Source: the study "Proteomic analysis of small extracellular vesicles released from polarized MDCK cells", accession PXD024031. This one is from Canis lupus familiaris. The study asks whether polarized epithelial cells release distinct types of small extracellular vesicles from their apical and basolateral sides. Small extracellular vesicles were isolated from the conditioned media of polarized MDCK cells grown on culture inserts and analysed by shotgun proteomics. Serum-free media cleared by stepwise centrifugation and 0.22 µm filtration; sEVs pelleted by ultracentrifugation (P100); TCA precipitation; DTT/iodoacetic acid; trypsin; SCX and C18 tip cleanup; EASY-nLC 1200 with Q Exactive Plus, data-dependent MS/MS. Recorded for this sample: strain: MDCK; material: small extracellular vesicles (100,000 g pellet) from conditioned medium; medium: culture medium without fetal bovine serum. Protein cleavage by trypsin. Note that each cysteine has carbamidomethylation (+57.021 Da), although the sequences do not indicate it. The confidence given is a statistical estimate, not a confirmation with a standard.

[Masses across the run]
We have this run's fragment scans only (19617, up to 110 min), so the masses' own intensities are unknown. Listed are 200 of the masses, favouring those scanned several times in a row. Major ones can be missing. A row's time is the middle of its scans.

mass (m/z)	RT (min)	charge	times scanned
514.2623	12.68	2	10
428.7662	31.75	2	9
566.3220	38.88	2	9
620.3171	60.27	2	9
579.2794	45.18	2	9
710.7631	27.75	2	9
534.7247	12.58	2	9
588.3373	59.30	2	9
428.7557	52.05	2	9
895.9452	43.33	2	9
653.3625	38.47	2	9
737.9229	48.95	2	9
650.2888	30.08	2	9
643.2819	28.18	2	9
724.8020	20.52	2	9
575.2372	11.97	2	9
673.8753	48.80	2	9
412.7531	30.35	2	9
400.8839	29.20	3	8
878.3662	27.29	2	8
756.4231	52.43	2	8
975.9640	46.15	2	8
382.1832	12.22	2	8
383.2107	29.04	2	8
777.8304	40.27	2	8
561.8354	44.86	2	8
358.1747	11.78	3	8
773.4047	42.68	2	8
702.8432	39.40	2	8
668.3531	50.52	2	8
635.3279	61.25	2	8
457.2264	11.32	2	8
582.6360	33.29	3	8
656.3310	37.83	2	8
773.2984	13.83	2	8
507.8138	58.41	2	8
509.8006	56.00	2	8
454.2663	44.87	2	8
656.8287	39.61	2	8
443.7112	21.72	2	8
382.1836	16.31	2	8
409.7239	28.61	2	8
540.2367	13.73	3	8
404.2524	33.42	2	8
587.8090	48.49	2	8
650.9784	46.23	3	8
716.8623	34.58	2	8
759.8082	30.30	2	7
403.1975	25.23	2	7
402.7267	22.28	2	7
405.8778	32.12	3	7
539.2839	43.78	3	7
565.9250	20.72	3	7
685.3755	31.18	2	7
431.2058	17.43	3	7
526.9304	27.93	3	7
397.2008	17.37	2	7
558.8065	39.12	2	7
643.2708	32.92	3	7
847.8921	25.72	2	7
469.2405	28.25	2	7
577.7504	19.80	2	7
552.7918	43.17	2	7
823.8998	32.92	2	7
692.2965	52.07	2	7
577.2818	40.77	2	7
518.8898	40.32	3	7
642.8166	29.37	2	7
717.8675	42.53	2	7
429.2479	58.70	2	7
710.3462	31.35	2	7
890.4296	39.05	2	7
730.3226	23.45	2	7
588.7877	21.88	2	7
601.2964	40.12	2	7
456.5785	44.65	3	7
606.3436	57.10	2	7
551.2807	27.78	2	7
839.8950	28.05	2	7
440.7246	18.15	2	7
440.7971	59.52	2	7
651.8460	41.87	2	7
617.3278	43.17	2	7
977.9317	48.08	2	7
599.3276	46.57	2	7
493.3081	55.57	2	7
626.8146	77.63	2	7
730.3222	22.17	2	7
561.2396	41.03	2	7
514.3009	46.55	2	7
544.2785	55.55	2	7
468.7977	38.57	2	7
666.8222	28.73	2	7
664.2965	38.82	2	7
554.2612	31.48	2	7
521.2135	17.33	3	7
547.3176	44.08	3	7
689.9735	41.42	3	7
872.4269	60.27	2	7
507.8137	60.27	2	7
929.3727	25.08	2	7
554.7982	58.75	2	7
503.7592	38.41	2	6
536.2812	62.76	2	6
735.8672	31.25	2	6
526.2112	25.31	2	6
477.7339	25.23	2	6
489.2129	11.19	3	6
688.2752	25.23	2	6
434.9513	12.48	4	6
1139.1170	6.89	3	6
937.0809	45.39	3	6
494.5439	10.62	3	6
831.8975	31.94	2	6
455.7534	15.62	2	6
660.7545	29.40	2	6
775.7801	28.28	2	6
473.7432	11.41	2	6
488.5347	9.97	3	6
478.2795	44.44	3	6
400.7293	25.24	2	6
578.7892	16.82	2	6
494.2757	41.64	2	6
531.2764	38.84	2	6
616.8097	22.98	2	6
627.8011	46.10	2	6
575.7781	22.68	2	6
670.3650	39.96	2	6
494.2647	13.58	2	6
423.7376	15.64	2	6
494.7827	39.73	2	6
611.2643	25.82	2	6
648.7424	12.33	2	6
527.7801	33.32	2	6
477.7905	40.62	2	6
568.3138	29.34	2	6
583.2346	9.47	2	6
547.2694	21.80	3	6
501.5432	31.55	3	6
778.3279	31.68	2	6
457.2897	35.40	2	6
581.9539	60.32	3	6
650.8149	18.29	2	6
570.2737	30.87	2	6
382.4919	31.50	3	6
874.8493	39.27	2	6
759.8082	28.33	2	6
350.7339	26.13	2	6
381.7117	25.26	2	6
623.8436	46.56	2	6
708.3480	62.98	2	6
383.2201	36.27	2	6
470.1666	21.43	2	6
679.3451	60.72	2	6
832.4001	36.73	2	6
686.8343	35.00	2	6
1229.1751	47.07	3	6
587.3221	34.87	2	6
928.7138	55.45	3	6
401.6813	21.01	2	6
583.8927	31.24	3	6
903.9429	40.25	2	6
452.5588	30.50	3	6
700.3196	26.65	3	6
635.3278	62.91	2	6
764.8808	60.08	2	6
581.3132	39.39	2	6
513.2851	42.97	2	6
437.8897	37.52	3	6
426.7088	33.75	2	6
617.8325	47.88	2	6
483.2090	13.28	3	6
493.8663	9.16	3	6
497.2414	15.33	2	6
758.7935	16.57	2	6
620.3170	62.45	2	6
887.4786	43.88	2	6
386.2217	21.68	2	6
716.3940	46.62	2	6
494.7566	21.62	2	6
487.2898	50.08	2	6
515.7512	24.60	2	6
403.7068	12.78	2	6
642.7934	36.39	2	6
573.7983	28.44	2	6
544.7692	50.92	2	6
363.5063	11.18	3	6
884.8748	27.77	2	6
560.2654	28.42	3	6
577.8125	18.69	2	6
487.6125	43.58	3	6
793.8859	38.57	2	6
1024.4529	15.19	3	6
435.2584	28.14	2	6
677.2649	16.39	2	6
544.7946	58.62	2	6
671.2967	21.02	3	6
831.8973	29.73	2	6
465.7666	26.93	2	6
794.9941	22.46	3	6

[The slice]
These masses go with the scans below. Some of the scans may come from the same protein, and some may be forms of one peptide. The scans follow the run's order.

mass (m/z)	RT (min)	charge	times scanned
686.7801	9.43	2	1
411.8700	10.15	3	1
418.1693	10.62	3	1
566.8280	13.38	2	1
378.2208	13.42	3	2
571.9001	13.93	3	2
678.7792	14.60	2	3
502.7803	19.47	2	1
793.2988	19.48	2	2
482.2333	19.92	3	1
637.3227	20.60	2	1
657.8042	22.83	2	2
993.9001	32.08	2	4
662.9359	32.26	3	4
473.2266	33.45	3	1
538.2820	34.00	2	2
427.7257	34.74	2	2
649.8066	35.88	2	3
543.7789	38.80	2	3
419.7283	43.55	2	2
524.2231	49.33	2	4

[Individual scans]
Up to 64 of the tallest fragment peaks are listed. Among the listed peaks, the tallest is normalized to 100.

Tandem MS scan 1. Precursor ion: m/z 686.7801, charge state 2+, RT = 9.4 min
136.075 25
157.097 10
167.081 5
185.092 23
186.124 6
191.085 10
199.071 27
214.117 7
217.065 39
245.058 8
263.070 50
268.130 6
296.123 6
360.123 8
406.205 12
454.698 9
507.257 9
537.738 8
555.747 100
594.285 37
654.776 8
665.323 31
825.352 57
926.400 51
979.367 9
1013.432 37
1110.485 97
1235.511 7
Likeliest peptide: M[+15.9949]DPSTCASTGSSR (prob. 99%)
From: Disintegrin and metalloproteinase domain-containing protein 10 (ADAM10, A0A8C0TYF2)
Identified fragments:
136.075 25 unknown
157.097 10 internal PS-28
167.081 5 internal PS-18
185.092 23 internal PS
186.124 6 unknown
191.085 10 unknown
199.071 27 b2-64
214.117 7 unknown
217.065 39 unknown
245.058 8 b2-18
263.070 50 b2
268.130 6 unknown
296.123 6 b3-64
360.123 8 b3
406.205 12 y4
454.698 9 y9-18(2+)
507.257 9 y5
537.738 8 unknown
555.747 100 y11(2+)
594.285 37 y6
654.776 8 precursor-64(2+)
665.323 31 y7
825.352 57 y8
926.400 51 y9
979.367 9 unknown
1013.432 37 y10
1110.485 97 y11
1235.511 7 unknown

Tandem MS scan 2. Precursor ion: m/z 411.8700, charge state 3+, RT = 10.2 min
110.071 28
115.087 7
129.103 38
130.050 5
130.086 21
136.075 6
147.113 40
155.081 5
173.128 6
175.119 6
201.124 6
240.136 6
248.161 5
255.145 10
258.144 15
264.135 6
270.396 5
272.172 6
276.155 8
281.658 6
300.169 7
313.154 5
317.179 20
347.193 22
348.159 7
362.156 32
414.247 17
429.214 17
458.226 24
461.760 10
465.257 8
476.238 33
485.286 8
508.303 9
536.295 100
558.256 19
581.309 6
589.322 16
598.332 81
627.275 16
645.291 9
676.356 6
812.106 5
Likeliest peptide: KGGGEESLEAEK (prob. 99%)
From: Paralemmin 3 (A0A8C0T4T6)
Identified fragments:
110.071 28 unknown
115.087 7 unknown
129.103 38 y1-18
130.050 5 unknown
130.086 21 y1-17
136.075 6 unknown
147.113 40 y1
155.081 5 unknown
173.128 6 unknown
175.119 6 unknown
201.124 6 unknown
240.136 6 unknown
248.161 5 unknown
255.145 10 unknown
258.144 15 y2-18
264.135 6 unknown
270.396 5 unknown
272.172 6 a4
276.155 8 y2
281.658 6 unknown
300.169 7 b4
313.154 5 unknown
317.179 20 unknown
347.193 22 y3
348.159 7 unknown
362.156 32 unknown
414.247 17 unknown
429.214 17 b5
458.226 24 y4-18
461.760 10 unknown
465.257 8 unknown
476.238 33 y4
485.286 8 unknown
508.303 9 unknown
536.295 100 unknown
558.256 19 b6
581.309 6 unknown
589.322 16 y5
598.332 81 unknown
627.275 16 b7-18
645.291 9 b7
676.356 6 y6
812.106 5 unknown

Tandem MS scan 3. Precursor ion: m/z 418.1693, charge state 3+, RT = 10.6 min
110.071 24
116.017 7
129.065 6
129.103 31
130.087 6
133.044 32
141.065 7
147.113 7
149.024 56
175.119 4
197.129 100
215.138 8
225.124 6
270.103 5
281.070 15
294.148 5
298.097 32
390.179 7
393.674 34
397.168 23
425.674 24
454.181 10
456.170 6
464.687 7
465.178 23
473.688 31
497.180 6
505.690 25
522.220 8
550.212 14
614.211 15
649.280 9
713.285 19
Likeliest peptide: ELCHVCCM[+15.9949]K (prob. 99%)
From: Disintegrin and metalloproteinase domain-containing protein 10 (ADAM10, A0A8C0TYF2)
Identified fragments:
110.071 24 imm H
116.017 7 unknown
129.065 6 unknown
129.103 31 y1-18
130.087 6 y1-17
133.044 32 imm C(cam)
141.065 7 unknown
147.113 7 y1
149.024 56 unknown
175.119 4 unknown
197.129 100 unknown
215.138 8 a2
225.124 6 b2-18
270.103 5 unknown
281.070 15 unknown
294.148 5 y2
298.097 32 unknown
390.179 7 y3-64
393.674 34 y6-64(2+)
397.168 23 internal CHV
425.674 24 y6(2+)
454.181 10 y3
456.170 6 unknown
464.687 7 unknown
465.178 23 unknown
473.688 31 y7-64(2+)
497.180 6 y7-17(2+)
505.690 25 y7(2+)
522.220 8 b4-18
550.212 14 y4-64
614.211 15 y4
649.280 9 y5-64
713.285 19 y5

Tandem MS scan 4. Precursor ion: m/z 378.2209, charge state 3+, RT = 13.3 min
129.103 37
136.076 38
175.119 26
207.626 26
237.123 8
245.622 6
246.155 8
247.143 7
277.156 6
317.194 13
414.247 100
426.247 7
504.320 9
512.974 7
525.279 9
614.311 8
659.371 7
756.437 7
Likeliest peptide: KVIYSQPAAR (prob. 99%)
From: Junctional adhesion molecule A (F11R, A0A8I3Q8L7)
Identified fragments:
129.103 37 unknown
136.076 38 imm Y
175.119 26 y1
207.626 26 y4(2+)
237.123 8 unknown
245.622 6 unknown
246.155 8 y2
247.143 7 unknown
277.156 6 internal IY
317.194 13 y3
414.247 100 y4
426.247 7 unknown
504.320 9 b4
512.974 7 unknown
525.279 9 y5-17
614.311 8 unknown
659.371 7 unknown
756.437 7 unknown

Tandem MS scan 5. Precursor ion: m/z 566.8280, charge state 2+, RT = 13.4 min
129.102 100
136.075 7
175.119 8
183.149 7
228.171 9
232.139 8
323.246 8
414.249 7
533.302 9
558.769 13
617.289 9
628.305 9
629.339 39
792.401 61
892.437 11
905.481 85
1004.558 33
Likeliest peptide: KVIYSQPAAR (prob. 99%)
From: Junctional adhesion molecule A (F11R, A0A8I3Q8L7)
Identified fragments:
129.102 100 unknown
136.075 7 imm Y
175.119 8 y1
183.149 7 unknown
228.171 9 b2
232.139 8 unknown
323.246 8 b3-18
414.249 7 y4
533.302 9 unknown
558.769 13 unknown
617.289 9 unknown
628.305 9 unknown
629.339 39 y6
792.401 61 y7
892.437 11 unknown
905.481 85 y8
1004.558 33 y9

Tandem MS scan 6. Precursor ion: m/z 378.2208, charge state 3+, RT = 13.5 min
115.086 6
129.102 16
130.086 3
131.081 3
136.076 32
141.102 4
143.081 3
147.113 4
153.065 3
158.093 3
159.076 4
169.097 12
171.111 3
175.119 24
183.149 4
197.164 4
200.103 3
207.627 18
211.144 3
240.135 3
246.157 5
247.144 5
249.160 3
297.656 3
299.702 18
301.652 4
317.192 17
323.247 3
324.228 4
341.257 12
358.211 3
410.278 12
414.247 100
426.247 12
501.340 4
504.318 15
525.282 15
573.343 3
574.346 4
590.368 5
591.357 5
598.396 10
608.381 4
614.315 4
The same precursor as scan 4 and at about the same time. Recurring here: that scan's b4, y1, y2, y3, y4 and y4(2+).
Likeliest peptide: KVIYSQPAAR (prob. 99%)
From: Junctional adhesion molecule A (F11R, A0A8I3Q8L7)
Identified fragments:
115.086 6 internal AA-28
129.102 16 unknown
130.086 3 unknown
131.081 3 unknown
136.076 32 imm Y
141.102 4 internal PA-28
143.081 3 internal AA
147.113 4 unknown
153.065 3 unknown
158.093 3 y1-17
159.076 4 unknown
169.097 12 internal PA
171.111 3 unknown
175.119 24 y1
183.149 4 unknown
197.164 4 unknown
200.103 3 unknown
207.627 18 y4(2+)
211.144 3 b2-17
240.135 3 internal PAA
246.157 5 y2
247.144 5 unknown
249.160 3 unknown
297.656 3 unknown
299.702 18 unknown
301.652 4 unknown
317.192 17 y3
323.247 3 b3-18
324.228 4 b3-17
341.257 12 b3
358.211 3 unknown
410.278 12 unknown
414.247 100 y4
426.247 12 unknown
501.340 4 unknown
504.318 15 b4
525.282 15 y5-17
573.343 3 b5-18
574.346 4 unknown
590.368 5 unknown
591.357 5 b5
598.396 10 unknown
608.381 4 unknown
614.315 4 unknown

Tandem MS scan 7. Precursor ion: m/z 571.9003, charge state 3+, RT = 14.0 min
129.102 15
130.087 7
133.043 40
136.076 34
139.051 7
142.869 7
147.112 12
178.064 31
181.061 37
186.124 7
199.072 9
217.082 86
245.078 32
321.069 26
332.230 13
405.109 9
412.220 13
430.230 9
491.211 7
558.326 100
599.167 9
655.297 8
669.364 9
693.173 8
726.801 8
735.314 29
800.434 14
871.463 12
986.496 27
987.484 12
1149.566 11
Likeliest peptide: DECCYDANQPEGKK (prob. 99%)
From: Disintegrin and metalloproteinase domain-containing protein 10 (ADAM10, A0A8C0TYF2)
Identified fragments:
129.102 15 y1-18
130.087 7 y1-17
133.043 40 imm C(cam)
136.076 34 imm Y
139.051 7 unknown
142.869 7 unknown
147.112 12 y1
178.064 31 unknown
181.061 37 unknown
186.124 7 internal GK
199.072 9 unknown
217.082 86 a2
245.078 32 b2
321.069 26 internal CC
332.230 13 y3
405.109 9 b3
412.220 13 internal PEGK
430.230 9 unknown
491.211 7 unknown
558.326 100 y5
599.167 9 unknown
655.297 8 y11(2+)
669.364 9 y6-17
693.173 8 unknown
726.801 8 y12-17(2+)
735.314 29 y12(2+)
800.434 14 y7
871.463 12 y8
986.496 27 y9
987.484 12 unknown
1149.566 11 y10

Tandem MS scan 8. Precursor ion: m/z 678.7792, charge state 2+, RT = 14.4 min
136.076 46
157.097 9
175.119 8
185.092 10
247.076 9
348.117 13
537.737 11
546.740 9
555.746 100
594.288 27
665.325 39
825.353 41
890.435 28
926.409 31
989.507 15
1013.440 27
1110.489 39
Compared with scan 1, this peptide measures about 16.00 Da lighter. Recurring here: scan 1's y6, y7, y8, y9, y10, y11 and y11(2+). Moved by the same mass: that scan's b2 to 247.076.
Likeliest peptide: MDPSTCASTGSSR (prob. 99%)
From: Disintegrin and metalloproteinase domain-containing protein 10 (ADAM10, A0A8C0TYF2)
Identified fragments:
136.076 46 unknown
157.097 9 internal PS-28
175.119 8 y1
185.092 10 internal PS
247.076 9 b2
348.117 13 unknown
537.737 11 unknown
546.740 9 y11-18(2+)
555.746 100 y11(2+)
594.288 27 y6
665.325 39 y7
825.353 41 y8
890.435 28 unknown
926.409 31 y9
989.507 15 unknown
1013.440 27 y10
1110.489 39 y11

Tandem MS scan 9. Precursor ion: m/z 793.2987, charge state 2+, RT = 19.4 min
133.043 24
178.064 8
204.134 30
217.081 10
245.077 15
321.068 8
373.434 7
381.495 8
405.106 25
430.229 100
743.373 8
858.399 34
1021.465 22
Compared with scan 7, this peptide measures about 128.10 Da lighter. Recurring here: scan 7's b2 and b3. Shifted by that mass: scan 7's y3 to 204.134 (y2 here), y5 to 430.229 (y4 here), y8 to 743.373 (y7 here), y9 to 858.399 (y8 here), y10 to 1021.465 (y9 here).
Likeliest peptide: DECCYDANQPEGK (prob. 99%)
From: Disintegrin and metalloproteinase domain-containing protein 10 (ADAM10, A0A8C0TYF2)
Identified fragments:
133.043 24 imm C(cam)
178.064 8 unknown
204.134 30 y2
217.081 10 a2
245.077 15 b2
321.068 8 internal CC
373.434 7 unknown
381.495 8 unknown
405.106 25 b3
430.229 100 y4
743.373 8 y7
858.399 34 y8
1021.465 22 y9

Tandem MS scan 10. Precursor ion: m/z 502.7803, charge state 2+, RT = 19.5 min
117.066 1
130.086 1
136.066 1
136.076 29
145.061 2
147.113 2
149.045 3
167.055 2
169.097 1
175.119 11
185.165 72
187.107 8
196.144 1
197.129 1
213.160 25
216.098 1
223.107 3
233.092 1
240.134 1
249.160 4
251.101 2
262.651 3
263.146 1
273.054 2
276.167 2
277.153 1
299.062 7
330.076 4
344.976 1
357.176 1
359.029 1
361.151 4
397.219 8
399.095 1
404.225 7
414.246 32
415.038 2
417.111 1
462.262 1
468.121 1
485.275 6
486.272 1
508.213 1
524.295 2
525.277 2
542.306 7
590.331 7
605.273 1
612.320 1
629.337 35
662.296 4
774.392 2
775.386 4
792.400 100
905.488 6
Against scan 6, this peptide measures about 128.09 Da lighter. Recurring here: that scan's y1 and y4. Moved by the same mass: scan 6's b3 to 213.160 (b2 here).
Likeliest peptide: VIYSQPAAR (prob. 99%)
From: Junctional adhesion molecule A (F11R, A0A8I3Q8L7)
Identified fragments:
117.066 1 unknown
130.086 1 unknown
136.066 1 unknown
136.076 29 imm Y
145.061 2 unknown
147.113 2 unknown
149.045 3 unknown
167.055 2 unknown
169.097 1 internal PA
175.119 11 y1
185.165 72 a2
187.107 8 unknown
196.144 1 unknown
197.129 1 unknown
213.160 25 b2
216.098 1 internal SQ
223.107 3 internal YS-28
233.092 1 internal YS-18
240.134 1 internal PAA
249.160 4 internal IY-28
251.101 2 internal YS
262.651 3 unknown
263.146 1 y5-17(2+)
273.054 2 unknown
276.167 2 unknown
277.153 1 internal IY
299.062 7 unknown
330.076 4 unknown
344.976 1 unknown
357.176 1 unknown
359.029 1 unknown
361.151 4 unknown
397.219 8 y4-17
399.095 1 unknown
404.225 7 unknown
414.246 32 y4
415.038 2 unknown
417.111 1 unknown
462.262 1 unknown
468.121 1 unknown
485.275 6 unknown
486.272 1 unknown
508.213 1 unknown
524.295 2 unknown
525.277 2 y5-17
542.306 7 y5
590.331 7 unknown
605.273 1 unknown
612.320 1 unknown
629.337 35 y6
662.296 4 unknown
774.392 2 y7-18
775.386 4 unknown
792.400 100 y7
905.488 6 y8

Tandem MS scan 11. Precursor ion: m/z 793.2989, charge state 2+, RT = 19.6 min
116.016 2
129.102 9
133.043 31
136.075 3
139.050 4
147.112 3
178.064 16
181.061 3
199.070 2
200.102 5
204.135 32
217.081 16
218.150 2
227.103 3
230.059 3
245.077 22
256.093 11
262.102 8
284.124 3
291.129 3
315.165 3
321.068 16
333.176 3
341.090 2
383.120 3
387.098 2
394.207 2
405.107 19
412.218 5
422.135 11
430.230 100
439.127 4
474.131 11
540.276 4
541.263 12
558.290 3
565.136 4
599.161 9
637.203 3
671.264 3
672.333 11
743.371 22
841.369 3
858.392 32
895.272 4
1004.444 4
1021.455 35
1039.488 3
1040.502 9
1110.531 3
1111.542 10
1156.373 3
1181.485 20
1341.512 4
The same precursor as scan 9 and at about the same time. Recurring here: that scan's b2, b3, y2, y4, y7, y8 and y9.
Likeliest peptide: DECCYDANQPEGK (prob. 99%)
From: Disintegrin and metalloproteinase domain-containing protein 10 (ADAM10, A0A8C0TYF2)
Identified fragments:
116.016 2 unknown
129.102 9 y1-18
133.043 31 imm C(cam)
136.075 3 imm Y
139.050 4 unknown
147.112 3 y1
178.064 16 unknown
181.061 3 unknown
199.070 2 unknown
200.102 5 unknown
204.135 32 y2
217.081 16 a2
218.150 2 unknown
227.103 3 internal PE
230.059 3 unknown
245.077 22 b2
256.093 11 unknown
262.102 8 unknown
284.124 3 internal PEG
291.129 3 unknown
315.165 3 y3-18
321.068 16 internal CC
333.176 3 y3
341.090 2 unknown
383.120 3 unknown
387.098 2 b3-18
394.207 2 unknown
405.107 19 b3
412.218 5 y4-18
422.135 11 unknown
430.230 100 y4
439.127 4 internal CYD
474.131 11 unknown
540.276 4 y5-18
541.263 12 y5-17
558.290 3 y5
565.136 4 b4
599.161 9 internal CCYD
637.203 3 unknown
671.264 3 y11(2+)
672.333 11 y6
743.371 22 y7
841.369 3 y8-17
858.392 32 y8
895.272 4 unknown
1004.444 4 y9-17
1021.455 35 y9
1039.488 3 unknown
1040.502 9 unknown
1110.531 3 unknown
1111.542 10 unknown
1156.373 3 b9
1181.485 20 y10
1341.512 4 y11

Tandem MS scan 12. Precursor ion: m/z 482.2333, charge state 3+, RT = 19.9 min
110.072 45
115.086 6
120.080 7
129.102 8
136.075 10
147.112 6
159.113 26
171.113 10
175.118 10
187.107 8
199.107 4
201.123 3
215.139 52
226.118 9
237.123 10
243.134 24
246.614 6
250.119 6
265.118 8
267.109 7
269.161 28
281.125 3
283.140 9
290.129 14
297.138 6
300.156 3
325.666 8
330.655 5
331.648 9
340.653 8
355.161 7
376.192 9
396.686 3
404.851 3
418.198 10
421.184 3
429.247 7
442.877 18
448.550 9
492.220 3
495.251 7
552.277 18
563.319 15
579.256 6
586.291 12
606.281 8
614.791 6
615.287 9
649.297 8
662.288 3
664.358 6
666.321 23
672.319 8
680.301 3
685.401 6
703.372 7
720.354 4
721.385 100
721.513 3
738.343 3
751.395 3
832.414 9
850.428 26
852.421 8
Likeliest peptide: TPQEHSVNGPEHL (prob. 99%)
From: Disintegrin and metalloproteinase domain-containing protein 10 (ADAM10, A0A8C0TYF2)
Identified fragments:
110.072 45 imm H
115.086 6 unknown
120.080 7 unknown
129.102 8 unknown
136.075 10 unknown
147.112 6 unknown
159.113 26 unknown
171.113 10 a2
175.118 10 unknown
187.107 8 unknown
199.107 4 b2
201.123 3 unknown
215.139 52 unknown
226.118 9 unknown
237.123 10 unknown
243.134 24 unknown
246.614 6 unknown
250.119 6 unknown
265.118 8 unknown
267.109 7 unknown
269.161 28 y2
281.125 3 unknown
283.140 9 unknown
290.129 14 unknown
297.138 6 b5(2+)
300.156 3 unknown
325.666 8 unknown
330.655 5 unknown
331.648 9 b6-18(2+)
340.653 8 b6(2+)
355.161 7 internal PQE
376.192 9 unknown
396.686 3 unknown
404.851 3 unknown
418.198 10 y8-17(2+)
421.184 3 internal GPEH
429.247 7 unknown
442.877 18 unknown
448.550 9 y12(3+)
492.220 3 internal PQEH
495.251 7 y4
552.277 18 y5
563.319 15 unknown
579.256 6 internal PQEHS
586.291 12 unknown
606.281 8 unknown
614.791 6 y11-18(2+)
615.287 9 y11-18(2+) iso1
649.297 8 y6-17
662.288 3 b6-18
664.358 6 unknown
666.321 23 y6
672.319 8 y12(2+)
680.301 3 b6
685.401 6 unknown
703.372 7 unknown
720.354 4 unknown
721.385 100 unknown
721.513 3 unknown
738.343 3 unknown
751.395 3 unknown
832.414 9 unknown
850.428 26 unknown
852.421 8 y8

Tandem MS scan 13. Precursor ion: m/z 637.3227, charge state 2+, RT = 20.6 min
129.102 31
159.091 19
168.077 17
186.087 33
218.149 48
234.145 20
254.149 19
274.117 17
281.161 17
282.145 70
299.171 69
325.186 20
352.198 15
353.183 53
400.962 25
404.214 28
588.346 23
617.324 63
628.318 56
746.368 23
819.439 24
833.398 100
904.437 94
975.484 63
Likeliest peptide: QGLAASEGGVGEAK (prob. 99%)
From: Paralemmin 3 (A0A8C0T4T6)
Identified fragments:
129.102 31 y1-18
159.091 19 unknown
168.077 17 b2-18
186.087 33 b2
218.149 48 y2
234.145 20 unknown
254.149 19 unknown
274.117 17 unknown
281.161 17 b3-18
282.145 70 b3-17
299.171 69 b3
325.186 20 unknown
352.198 15 b4-18
353.183 53 b4-17
400.962 25 unknown
404.214 28 y4
588.346 23 unknown
617.324 63 y7
628.318 56 precursor-18(2+)
746.368 23 y8
819.439 24 unknown
833.398 100 y9
904.437 94 y10
975.484 63 y11

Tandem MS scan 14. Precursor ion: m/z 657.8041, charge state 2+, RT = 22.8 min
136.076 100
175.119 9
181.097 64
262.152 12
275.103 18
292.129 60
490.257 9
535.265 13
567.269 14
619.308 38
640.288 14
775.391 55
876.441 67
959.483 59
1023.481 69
Likeliest peptide: YQM[+15.9949]TGVEEVSR (prob. 99%)
From: Disintegrin and metalloproteinase domain-containing protein 10 (ADAM10, A0A8C0TYF2)
Identified fragments:
136.076 100 imm Y
175.119 9 y1
181.097 64 unknown
262.152 12 y2
275.103 18 b2-17
292.129 60 b2
490.257 9 y4
535.265 13 unknown
567.269 14 y10-18(2+)
619.308 38 y5
640.288 14 unknown
775.391 55 y7
876.441 67 y8
959.483 59 y9-64
1023.481 69 y9

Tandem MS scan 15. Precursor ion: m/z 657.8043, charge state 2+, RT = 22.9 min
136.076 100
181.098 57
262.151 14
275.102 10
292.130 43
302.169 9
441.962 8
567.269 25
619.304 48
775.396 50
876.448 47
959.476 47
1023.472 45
The same precursor as scan 14 and at about the same time. Shared peaks include that scan's b2, y2, y5, y7, y8 and y9.
Likeliest peptide: YQM[+15.9949]TGVEEVSR (prob. 99%)
From: Disintegrin and metalloproteinase domain-containing protein 10 (ADAM10, A0A8C0TYF2)
Identified fragments:
136.076 100 imm Y
181.098 57 unknown
262.151 14 y2
275.102 10 b2-17
292.130 43 b2
302.169 9 unknown
441.962 8 unknown
567.269 25 y10-18(2+)
619.304 48 y5
775.396 50 y7
876.448 47 y8
959.476 47 y9-64
1023.472 45 y9

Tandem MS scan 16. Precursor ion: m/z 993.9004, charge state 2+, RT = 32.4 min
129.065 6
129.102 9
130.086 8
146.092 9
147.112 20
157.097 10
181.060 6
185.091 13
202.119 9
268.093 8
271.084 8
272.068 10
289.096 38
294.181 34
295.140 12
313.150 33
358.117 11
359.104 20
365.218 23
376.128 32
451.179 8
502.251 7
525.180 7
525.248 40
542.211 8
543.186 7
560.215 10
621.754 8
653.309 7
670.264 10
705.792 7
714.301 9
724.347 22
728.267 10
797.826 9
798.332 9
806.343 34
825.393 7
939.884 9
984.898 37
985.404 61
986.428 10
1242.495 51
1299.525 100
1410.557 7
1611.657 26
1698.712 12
Likeliest peptide: QCSPSQGPCCTAQCAFK (prob. 99%)
From: Disintegrin and metalloproteinase domain-containing protein 10 (ADAM10, A0A8C0TYF2)
Identified fragments:
129.065 6 unknown
129.102 9 y1-18
130.086 8 y1-17
146.092 9 unknown
147.112 20 y1
157.097 10 internal SP-28
181.060 6 unknown
185.091 13 internal SP
202.119 9 unknown
268.093 8 unknown
271.084 8 b2-18
272.068 10 b2-17
289.096 38 b2
294.181 34 y2
295.140 12 internal PSQ-18
313.150 33 internal PSQ
358.117 11 b3-18
359.104 20 b3-17
365.218 23 y3
376.128 32 b3
451.179 8 unknown
502.251 7 unknown
525.180 7 unknown
525.248 40 y4
542.211 8 b5-18
543.186 7 b5-17
560.215 10 b5
621.754 8 y10(2+)
653.309 7 y5
670.264 10 b6-18
705.792 7 y12-17(2+)
714.301 9 y12(2+)
724.347 22 y6
728.267 10 b7-17
797.826 9 y14-17(2+)
798.332 9 y14-17(2+) iso1
806.343 34 y14(2+)
825.393 7 y7
939.884 9 unknown
984.898 37 precursor-18(2+)
985.404 61 y8
986.428 10 unknown
1242.495 51 y10
1299.525 100 y11
1410.557 7 y12-17
1611.657 26 y14
1698.712 12 y15

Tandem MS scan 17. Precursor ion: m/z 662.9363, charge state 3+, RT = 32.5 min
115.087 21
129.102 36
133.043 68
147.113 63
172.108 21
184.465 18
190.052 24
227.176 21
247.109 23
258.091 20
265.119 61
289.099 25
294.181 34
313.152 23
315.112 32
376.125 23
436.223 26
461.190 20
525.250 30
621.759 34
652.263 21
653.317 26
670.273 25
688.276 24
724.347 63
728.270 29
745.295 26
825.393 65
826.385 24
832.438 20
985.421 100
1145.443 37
Same neutral mass as scan 16, at another charge and at about the same time. The peaks in common include that scan's y1, y2, y4, y5, y6, y7, y8 and y10(2+).
Likeliest peptide: QCSPSQGPCCTAQCAFK (prob. 99%)
From: Disintegrin and metalloproteinase domain-containing protein 10 (ADAM10, A0A8C0TYF2)
Identified fragments:
115.087 21 unknown
129.102 36 y1-18
133.043 68 imm C(cam)
147.113 63 y1
172.108 21 unknown
184.465 18 unknown
190.052 24 unknown
227.176 21 unknown
247.109 23 unknown
258.091 20 internal PC
265.119 61 unknown
289.099 25 b2
294.181 34 y2
313.152 23 internal PSQ
315.112 32 internal GPC
376.125 23 b3
436.223 26 unknown
461.190 20 unknown
525.250 30 y4
621.759 34 y10(2+)
652.263 21 unknown
653.317 26 y5
670.273 25 unknown
688.276 24 b6
724.347 63 y6
728.270 29 b7-17
745.295 26 b7
825.393 65 y7
826.385 24 unknown
832.438 20 unknown
985.421 100 y8
1145.443 37 y9

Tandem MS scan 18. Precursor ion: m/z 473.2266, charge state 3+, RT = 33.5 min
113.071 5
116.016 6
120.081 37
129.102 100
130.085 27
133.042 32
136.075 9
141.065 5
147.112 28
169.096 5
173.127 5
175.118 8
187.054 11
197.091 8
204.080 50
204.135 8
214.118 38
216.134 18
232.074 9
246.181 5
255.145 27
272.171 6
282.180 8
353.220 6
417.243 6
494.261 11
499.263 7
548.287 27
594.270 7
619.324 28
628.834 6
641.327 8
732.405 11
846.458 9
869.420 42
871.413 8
Likeliest peptide: unidentified

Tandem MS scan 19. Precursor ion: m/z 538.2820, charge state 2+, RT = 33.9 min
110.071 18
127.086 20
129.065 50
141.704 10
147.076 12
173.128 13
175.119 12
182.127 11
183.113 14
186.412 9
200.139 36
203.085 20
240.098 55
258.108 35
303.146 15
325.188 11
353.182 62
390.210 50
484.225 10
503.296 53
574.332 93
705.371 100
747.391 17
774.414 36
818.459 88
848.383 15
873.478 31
Likeliest peptide: EQIMALSQR (prob. 99%)
From: Dystroglycan 1 (DAG1, Q9TSZ6)
Identified fragments:
110.071 18 unknown
127.086 20 unknown
129.065 50 unknown
141.704 10 unknown
147.076 12 unknown
173.128 13 unknown
175.119 12 y1
182.127 11 unknown
183.113 14 unknown
186.412 9 unknown
200.139 36 unknown
203.085 20 internal MA
240.098 55 b2-18
258.108 35 b2
303.146 15 unknown
325.188 11 unknown
353.182 62 b3-18
390.210 50 y3
484.225 10 b4-18
503.296 53 y4
574.332 93 y5
705.371 100 y6
747.391 17 unknown
774.414 36 unknown
818.459 88 y7
848.383 15 unknown
873.478 31 unknown

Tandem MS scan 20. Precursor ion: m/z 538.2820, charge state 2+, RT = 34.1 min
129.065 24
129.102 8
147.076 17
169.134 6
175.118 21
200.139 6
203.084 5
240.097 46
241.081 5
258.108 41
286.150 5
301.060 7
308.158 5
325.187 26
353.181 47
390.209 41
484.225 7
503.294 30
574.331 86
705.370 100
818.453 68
Same precursor as scan 19 and at about the same time. Recurring here: that scan's b2, y1, y3, y4, y5, y6 and y7.
Likeliest peptide: EQIMALSQR (prob. 99%)
From: Dystroglycan 1 (DAG1, Q9TSZ6)
Identified fragments:
129.065 24 unknown
129.102 8 unknown
147.076 17 unknown
169.134 6 unknown
175.118 21 y1
200.139 6 unknown
203.084 5 internal MA
240.097 46 b2-18
241.081 5 b2-17
258.108 41 b2
286.150 5 y2-17
301.060 7 unknown
308.158 5 unknown
325.187 26 unknown
353.181 47 b3-18
390.209 41 y3
484.225 7 b4-18
503.294 30 y4
574.331 86 y5
705.370 100 y6
818.453 68 y7

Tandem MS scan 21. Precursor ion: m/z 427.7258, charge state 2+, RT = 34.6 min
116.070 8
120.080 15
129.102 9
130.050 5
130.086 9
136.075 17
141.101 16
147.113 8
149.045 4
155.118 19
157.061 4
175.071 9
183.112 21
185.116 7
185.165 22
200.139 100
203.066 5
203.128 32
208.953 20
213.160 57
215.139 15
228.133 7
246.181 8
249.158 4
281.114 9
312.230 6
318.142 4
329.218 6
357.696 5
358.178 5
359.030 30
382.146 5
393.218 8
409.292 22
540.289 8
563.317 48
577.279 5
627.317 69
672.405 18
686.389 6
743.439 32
Likeliest peptide: NISFM[+15.9949]VK (prob. 99%)
From: Disintegrin and metalloproteinase domain-containing protein 10 (ADAM10, A0A8C0TYF2)
Identified fragments:
116.070 8 unknown
120.080 15 imm F
129.102 9 y1-18
130.050 5 unknown
130.086 9 y1-17
136.075 17 unknown
141.101 16 unknown
147.113 8 y1
149.045 4 unknown
155.118 19 unknown
157.061 4 unknown
175.071 9 unknown
183.112 21 unknown
185.116 7 unknown
185.165 22 unknown
200.139 100 a2
203.066 5 unknown
203.128 32 unknown
208.953 20 unknown
213.160 57 unknown
215.139 15 unknown
228.133 7 b2
246.181 8 y2
249.158 4 unknown
281.114 9 unknown
312.230 6 unknown
318.142 4 unknown
329.218 6 y3-64
357.696 5 unknown
358.178 5 unknown
359.030 30 unknown
382.146 5 internal SFM[+15.9949]
393.218 8 y3
409.292 22 unknown
540.289 8 y4
563.317 48 y5-64
577.279 5 unknown
627.317 69 y5
672.405 18 unknown
686.389 6 unknown
743.439 32 unknown

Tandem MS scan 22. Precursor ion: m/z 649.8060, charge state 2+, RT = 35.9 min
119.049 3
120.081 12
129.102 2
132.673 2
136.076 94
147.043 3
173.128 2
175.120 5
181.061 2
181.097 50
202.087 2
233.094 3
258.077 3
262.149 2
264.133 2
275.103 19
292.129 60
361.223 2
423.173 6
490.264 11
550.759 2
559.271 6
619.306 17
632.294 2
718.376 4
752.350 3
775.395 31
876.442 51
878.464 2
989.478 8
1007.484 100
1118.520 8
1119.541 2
Against scan 14, this peptide measures about 16.00 Da lighter. Recurring here: scan 14's b2, y1, y2, y4, y5, y7 and y8. Shifted by that mass: that scan's y9 to 1007.484.
Likeliest peptide: YQMTGVEEVSR (prob. 99%)
From: Disintegrin and metalloproteinase domain-containing protein 10 (ADAM10, A0A8C0TYF2)
Identified fragments:
119.049 3 unknown
120.081 12 unknown
129.102 2 unknown
132.673 2 unknown
136.076 94 imm Y
147.043 3 unknown
173.128 2 unknown
175.120 5 y1
181.061 2 unknown
181.097 50 unknown
202.087 2 unknown
233.094 3 internal MT
258.077 3 unknown
262.149 2 y2
264.133 2 a2
275.103 19 b2-17
292.129 60 b2
361.223 2 y3
423.173 6 b3
490.264 11 y4
550.759 2 unknown
559.271 6 y10-18(2+)
619.306 17 y5
632.294 2 unknown
718.376 4 y6
752.350 3 unknown
775.395 31 y7
876.442 51 y8
878.464 2 unknown
989.478 8 y9-18
1007.484 100 y9
1118.520 8 y10-17
1119.541 2 unknown

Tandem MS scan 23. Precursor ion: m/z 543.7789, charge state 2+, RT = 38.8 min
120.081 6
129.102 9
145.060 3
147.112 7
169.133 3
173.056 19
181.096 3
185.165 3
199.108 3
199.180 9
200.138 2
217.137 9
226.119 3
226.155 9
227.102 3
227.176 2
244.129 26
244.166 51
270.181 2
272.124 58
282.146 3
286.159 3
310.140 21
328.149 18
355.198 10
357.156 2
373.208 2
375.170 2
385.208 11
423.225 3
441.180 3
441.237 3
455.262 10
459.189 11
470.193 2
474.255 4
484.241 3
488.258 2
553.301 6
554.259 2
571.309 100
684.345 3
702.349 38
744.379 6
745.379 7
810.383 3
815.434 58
Likeliest peptide: DGVLMPTEPK (prob. 99%)
From: Junctional adhesion molecule A (F11R, A0A8I3Q8L7)
Identified fragments:
120.081 6 unknown
129.102 9 y1-18
145.060 3 a2
147.112 7 y1
169.133 3 unknown
173.056 19 b2
181.096 3 internal PT-18
185.165 3 unknown
199.108 3 internal PT
199.180 9 unknown
200.138 2 unknown
217.137 9 unknown
226.119 3 unknown
226.155 9 y2-18
227.102 3 internal EP
227.176 2 unknown
244.129 26 a3
244.166 51 y2
270.181 2 internal GVL
272.124 58 b3
282.146 3 unknown
286.159 3 y5(2+)
310.140 21 internal PTE-18
328.149 18 internal PTE
355.198 10 y3-18
357.156 2 unknown
373.208 2 y3
375.170 2 unknown
385.208 11 b4
423.225 3 unknown
441.180 3 unknown
441.237 3 unknown
455.262 10 unknown
459.189 11 internal MPTE
470.193 2 unknown
474.255 4 y4
484.241 3 unknown
488.258 2 unknown
553.301 6 y5-18
554.259 2 unknown
571.309 100 y5
684.345 3 y6-18
702.349 38 y6
744.379 6 unknown
745.379 7 unknown
810.383 3 unknown
815.434 58 y7

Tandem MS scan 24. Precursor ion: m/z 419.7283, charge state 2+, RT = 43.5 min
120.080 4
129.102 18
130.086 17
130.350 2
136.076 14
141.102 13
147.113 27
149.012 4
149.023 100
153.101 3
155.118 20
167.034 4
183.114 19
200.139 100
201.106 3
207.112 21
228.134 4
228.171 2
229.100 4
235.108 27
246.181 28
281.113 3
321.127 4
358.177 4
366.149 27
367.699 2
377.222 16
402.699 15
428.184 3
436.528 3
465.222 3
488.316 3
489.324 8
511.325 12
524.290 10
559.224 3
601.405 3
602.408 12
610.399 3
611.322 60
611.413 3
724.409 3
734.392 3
Relative to scan 21, this peptide measures about 16.00 Da lighter. Shared peaks include that scan's b2, y1 and y2. Moved by the same mass: that scan's y3 to 377.222, y4 to 524.290, y5 to 611.322.
Likeliest peptide: NISFMVK (prob. 99%)
From: Disintegrin and metalloproteinase domain-containing protein 10 (ADAM10, A0A8C0TYF2)
Identified fragments:
120.080 4 imm F
129.102 18 y1-18
130.086 17 y1-17
130.350 2 unknown
136.076 14 unknown
141.102 13 unknown
147.113 27 y1
149.012 4 unknown
149.023 100 unknown
153.101 3 unknown
155.118 20 unknown
167.034 4 unknown
183.114 19 unknown
200.139 100 a2
201.106 3 unknown
207.112 21 internal SF-28
228.134 4 b2
228.171 2 y2-18
229.100 4 unknown
235.108 27 internal SF
246.181 28 y2
281.113 3 unknown
321.127 4 unknown
358.177 4 unknown
366.149 27 internal SFM
367.699 2 unknown
377.222 16 y3
402.699 15 unknown
428.184 3 unknown
436.528 3 unknown
465.222 3 unknown
488.316 3 unknown
489.324 8 unknown
511.325 12 unknown
524.290 10 y4
559.224 3 unknown
601.405 3 unknown
602.408 12 unknown
610.399 3 unknown
611.322 60 y5
611.413 3 unknown
724.409 3 y6
734.392 3 unknown

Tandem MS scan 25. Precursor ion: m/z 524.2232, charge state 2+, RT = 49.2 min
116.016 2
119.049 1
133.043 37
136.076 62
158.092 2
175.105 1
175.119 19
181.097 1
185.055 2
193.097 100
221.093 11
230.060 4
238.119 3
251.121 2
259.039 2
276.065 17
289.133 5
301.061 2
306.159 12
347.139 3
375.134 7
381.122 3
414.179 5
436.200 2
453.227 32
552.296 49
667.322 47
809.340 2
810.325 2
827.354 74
Likeliest peptide: GYCDVFMR (prob. 99%)
From: Disintegrin and metalloproteinase domain-containing protein 10 (ADAM10, A0A8C0TYF2)
Identified fragments:
116.016 2 unknown
119.049 1 unknown
133.043 37 imm C(cam)
136.076 62 imm Y
158.092 2 y1-17
175.105 1 unknown
175.119 19 y1
181.097 1 unknown
185.055 2 unknown
193.097 100 a2
221.093 11 b2
230.060 4 unknown
238.119 3 unknown
251.121 2 unknown
259.039 2 unknown
276.065 17 internal CD
289.133 5 y2-17
301.061 2 unknown
306.159 12 y2
347.139 3 unknown
375.134 7 internal CDV
381.122 3 b3
414.179 5 y6(2+)
436.200 2 y3-17
453.227 32 y3
552.296 49 y4
667.322 47 y5
809.340 2 y6-18
810.325 2 y6-17
827.354 74 y6

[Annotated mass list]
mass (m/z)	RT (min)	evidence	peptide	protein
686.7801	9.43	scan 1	M[+15.9949]DPSTCASTGSSR	ADAM10
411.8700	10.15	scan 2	KGGGEESLEAEK	Paralemmin 3 (A0A8C0T4T6)
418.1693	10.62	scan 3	ELCHVCCM[+15.9949]K	ADAM10
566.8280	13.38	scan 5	KVIYSQPAAR	F11R
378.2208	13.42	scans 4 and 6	KVIYSQPAAR	F11R
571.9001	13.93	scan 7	DECCYDANQPEGKK	ADAM10
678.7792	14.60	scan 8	MDPSTCASTGSSR	ADAM10
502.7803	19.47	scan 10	VIYSQPAAR	F11R
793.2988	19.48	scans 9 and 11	DECCYDANQPEGK	ADAM10
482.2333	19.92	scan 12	TPQEHSVNGPEHL	ADAM10
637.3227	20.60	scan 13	QGLAASEGGVGEAK	Paralemmin 3 (A0A8C0T4T6)
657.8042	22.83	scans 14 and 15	YQM[+15.9949]TGVEEVSR	ADAM10
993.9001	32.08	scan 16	QCSPSQGPCCTAQCAFK	ADAM10
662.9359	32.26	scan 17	QCSPSQGPCCTAQCAFK	ADAM10
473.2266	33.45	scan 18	not assigned	-
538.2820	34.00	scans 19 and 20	EQIMALSQR	DAG1
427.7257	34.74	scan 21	NISFM[+15.9949]VK	ADAM10
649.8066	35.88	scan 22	YQMTGVEEVSR	ADAM10
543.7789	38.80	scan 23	DGVLMPTEPK	F11R
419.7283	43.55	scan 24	NISFMVK	ADAM10
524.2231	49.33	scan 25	GYCDVFMR	ADAM10

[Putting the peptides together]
- Scans 1, 3, 7, 8, 9, 11, 12, 14, 15, 16, 17, 21, 22, 24 and 25: 9 peptides of Disintegrin and metalloproteinase domain-containing protein 10 (ADAM10, A0A8C0TYF2). These scans cover residues 185-208, 266-272, 480-493, 501-517, 591-599, 601-613 and 636-643 of its 747 residues.
- Scans 2 and 13: 2 peptides of Paralemmin 3 (A0A8C0T4T6). These scans cover residues 250-263 and 634-645 of its 790 residues.
- Scans 4, 5, 6, 10 and 23: 3 peptides of Junctional adhesion molecule A (F11R, A0A8I3Q8L7). These scans cover residues 267-276 and 375-384 of its 397 residues.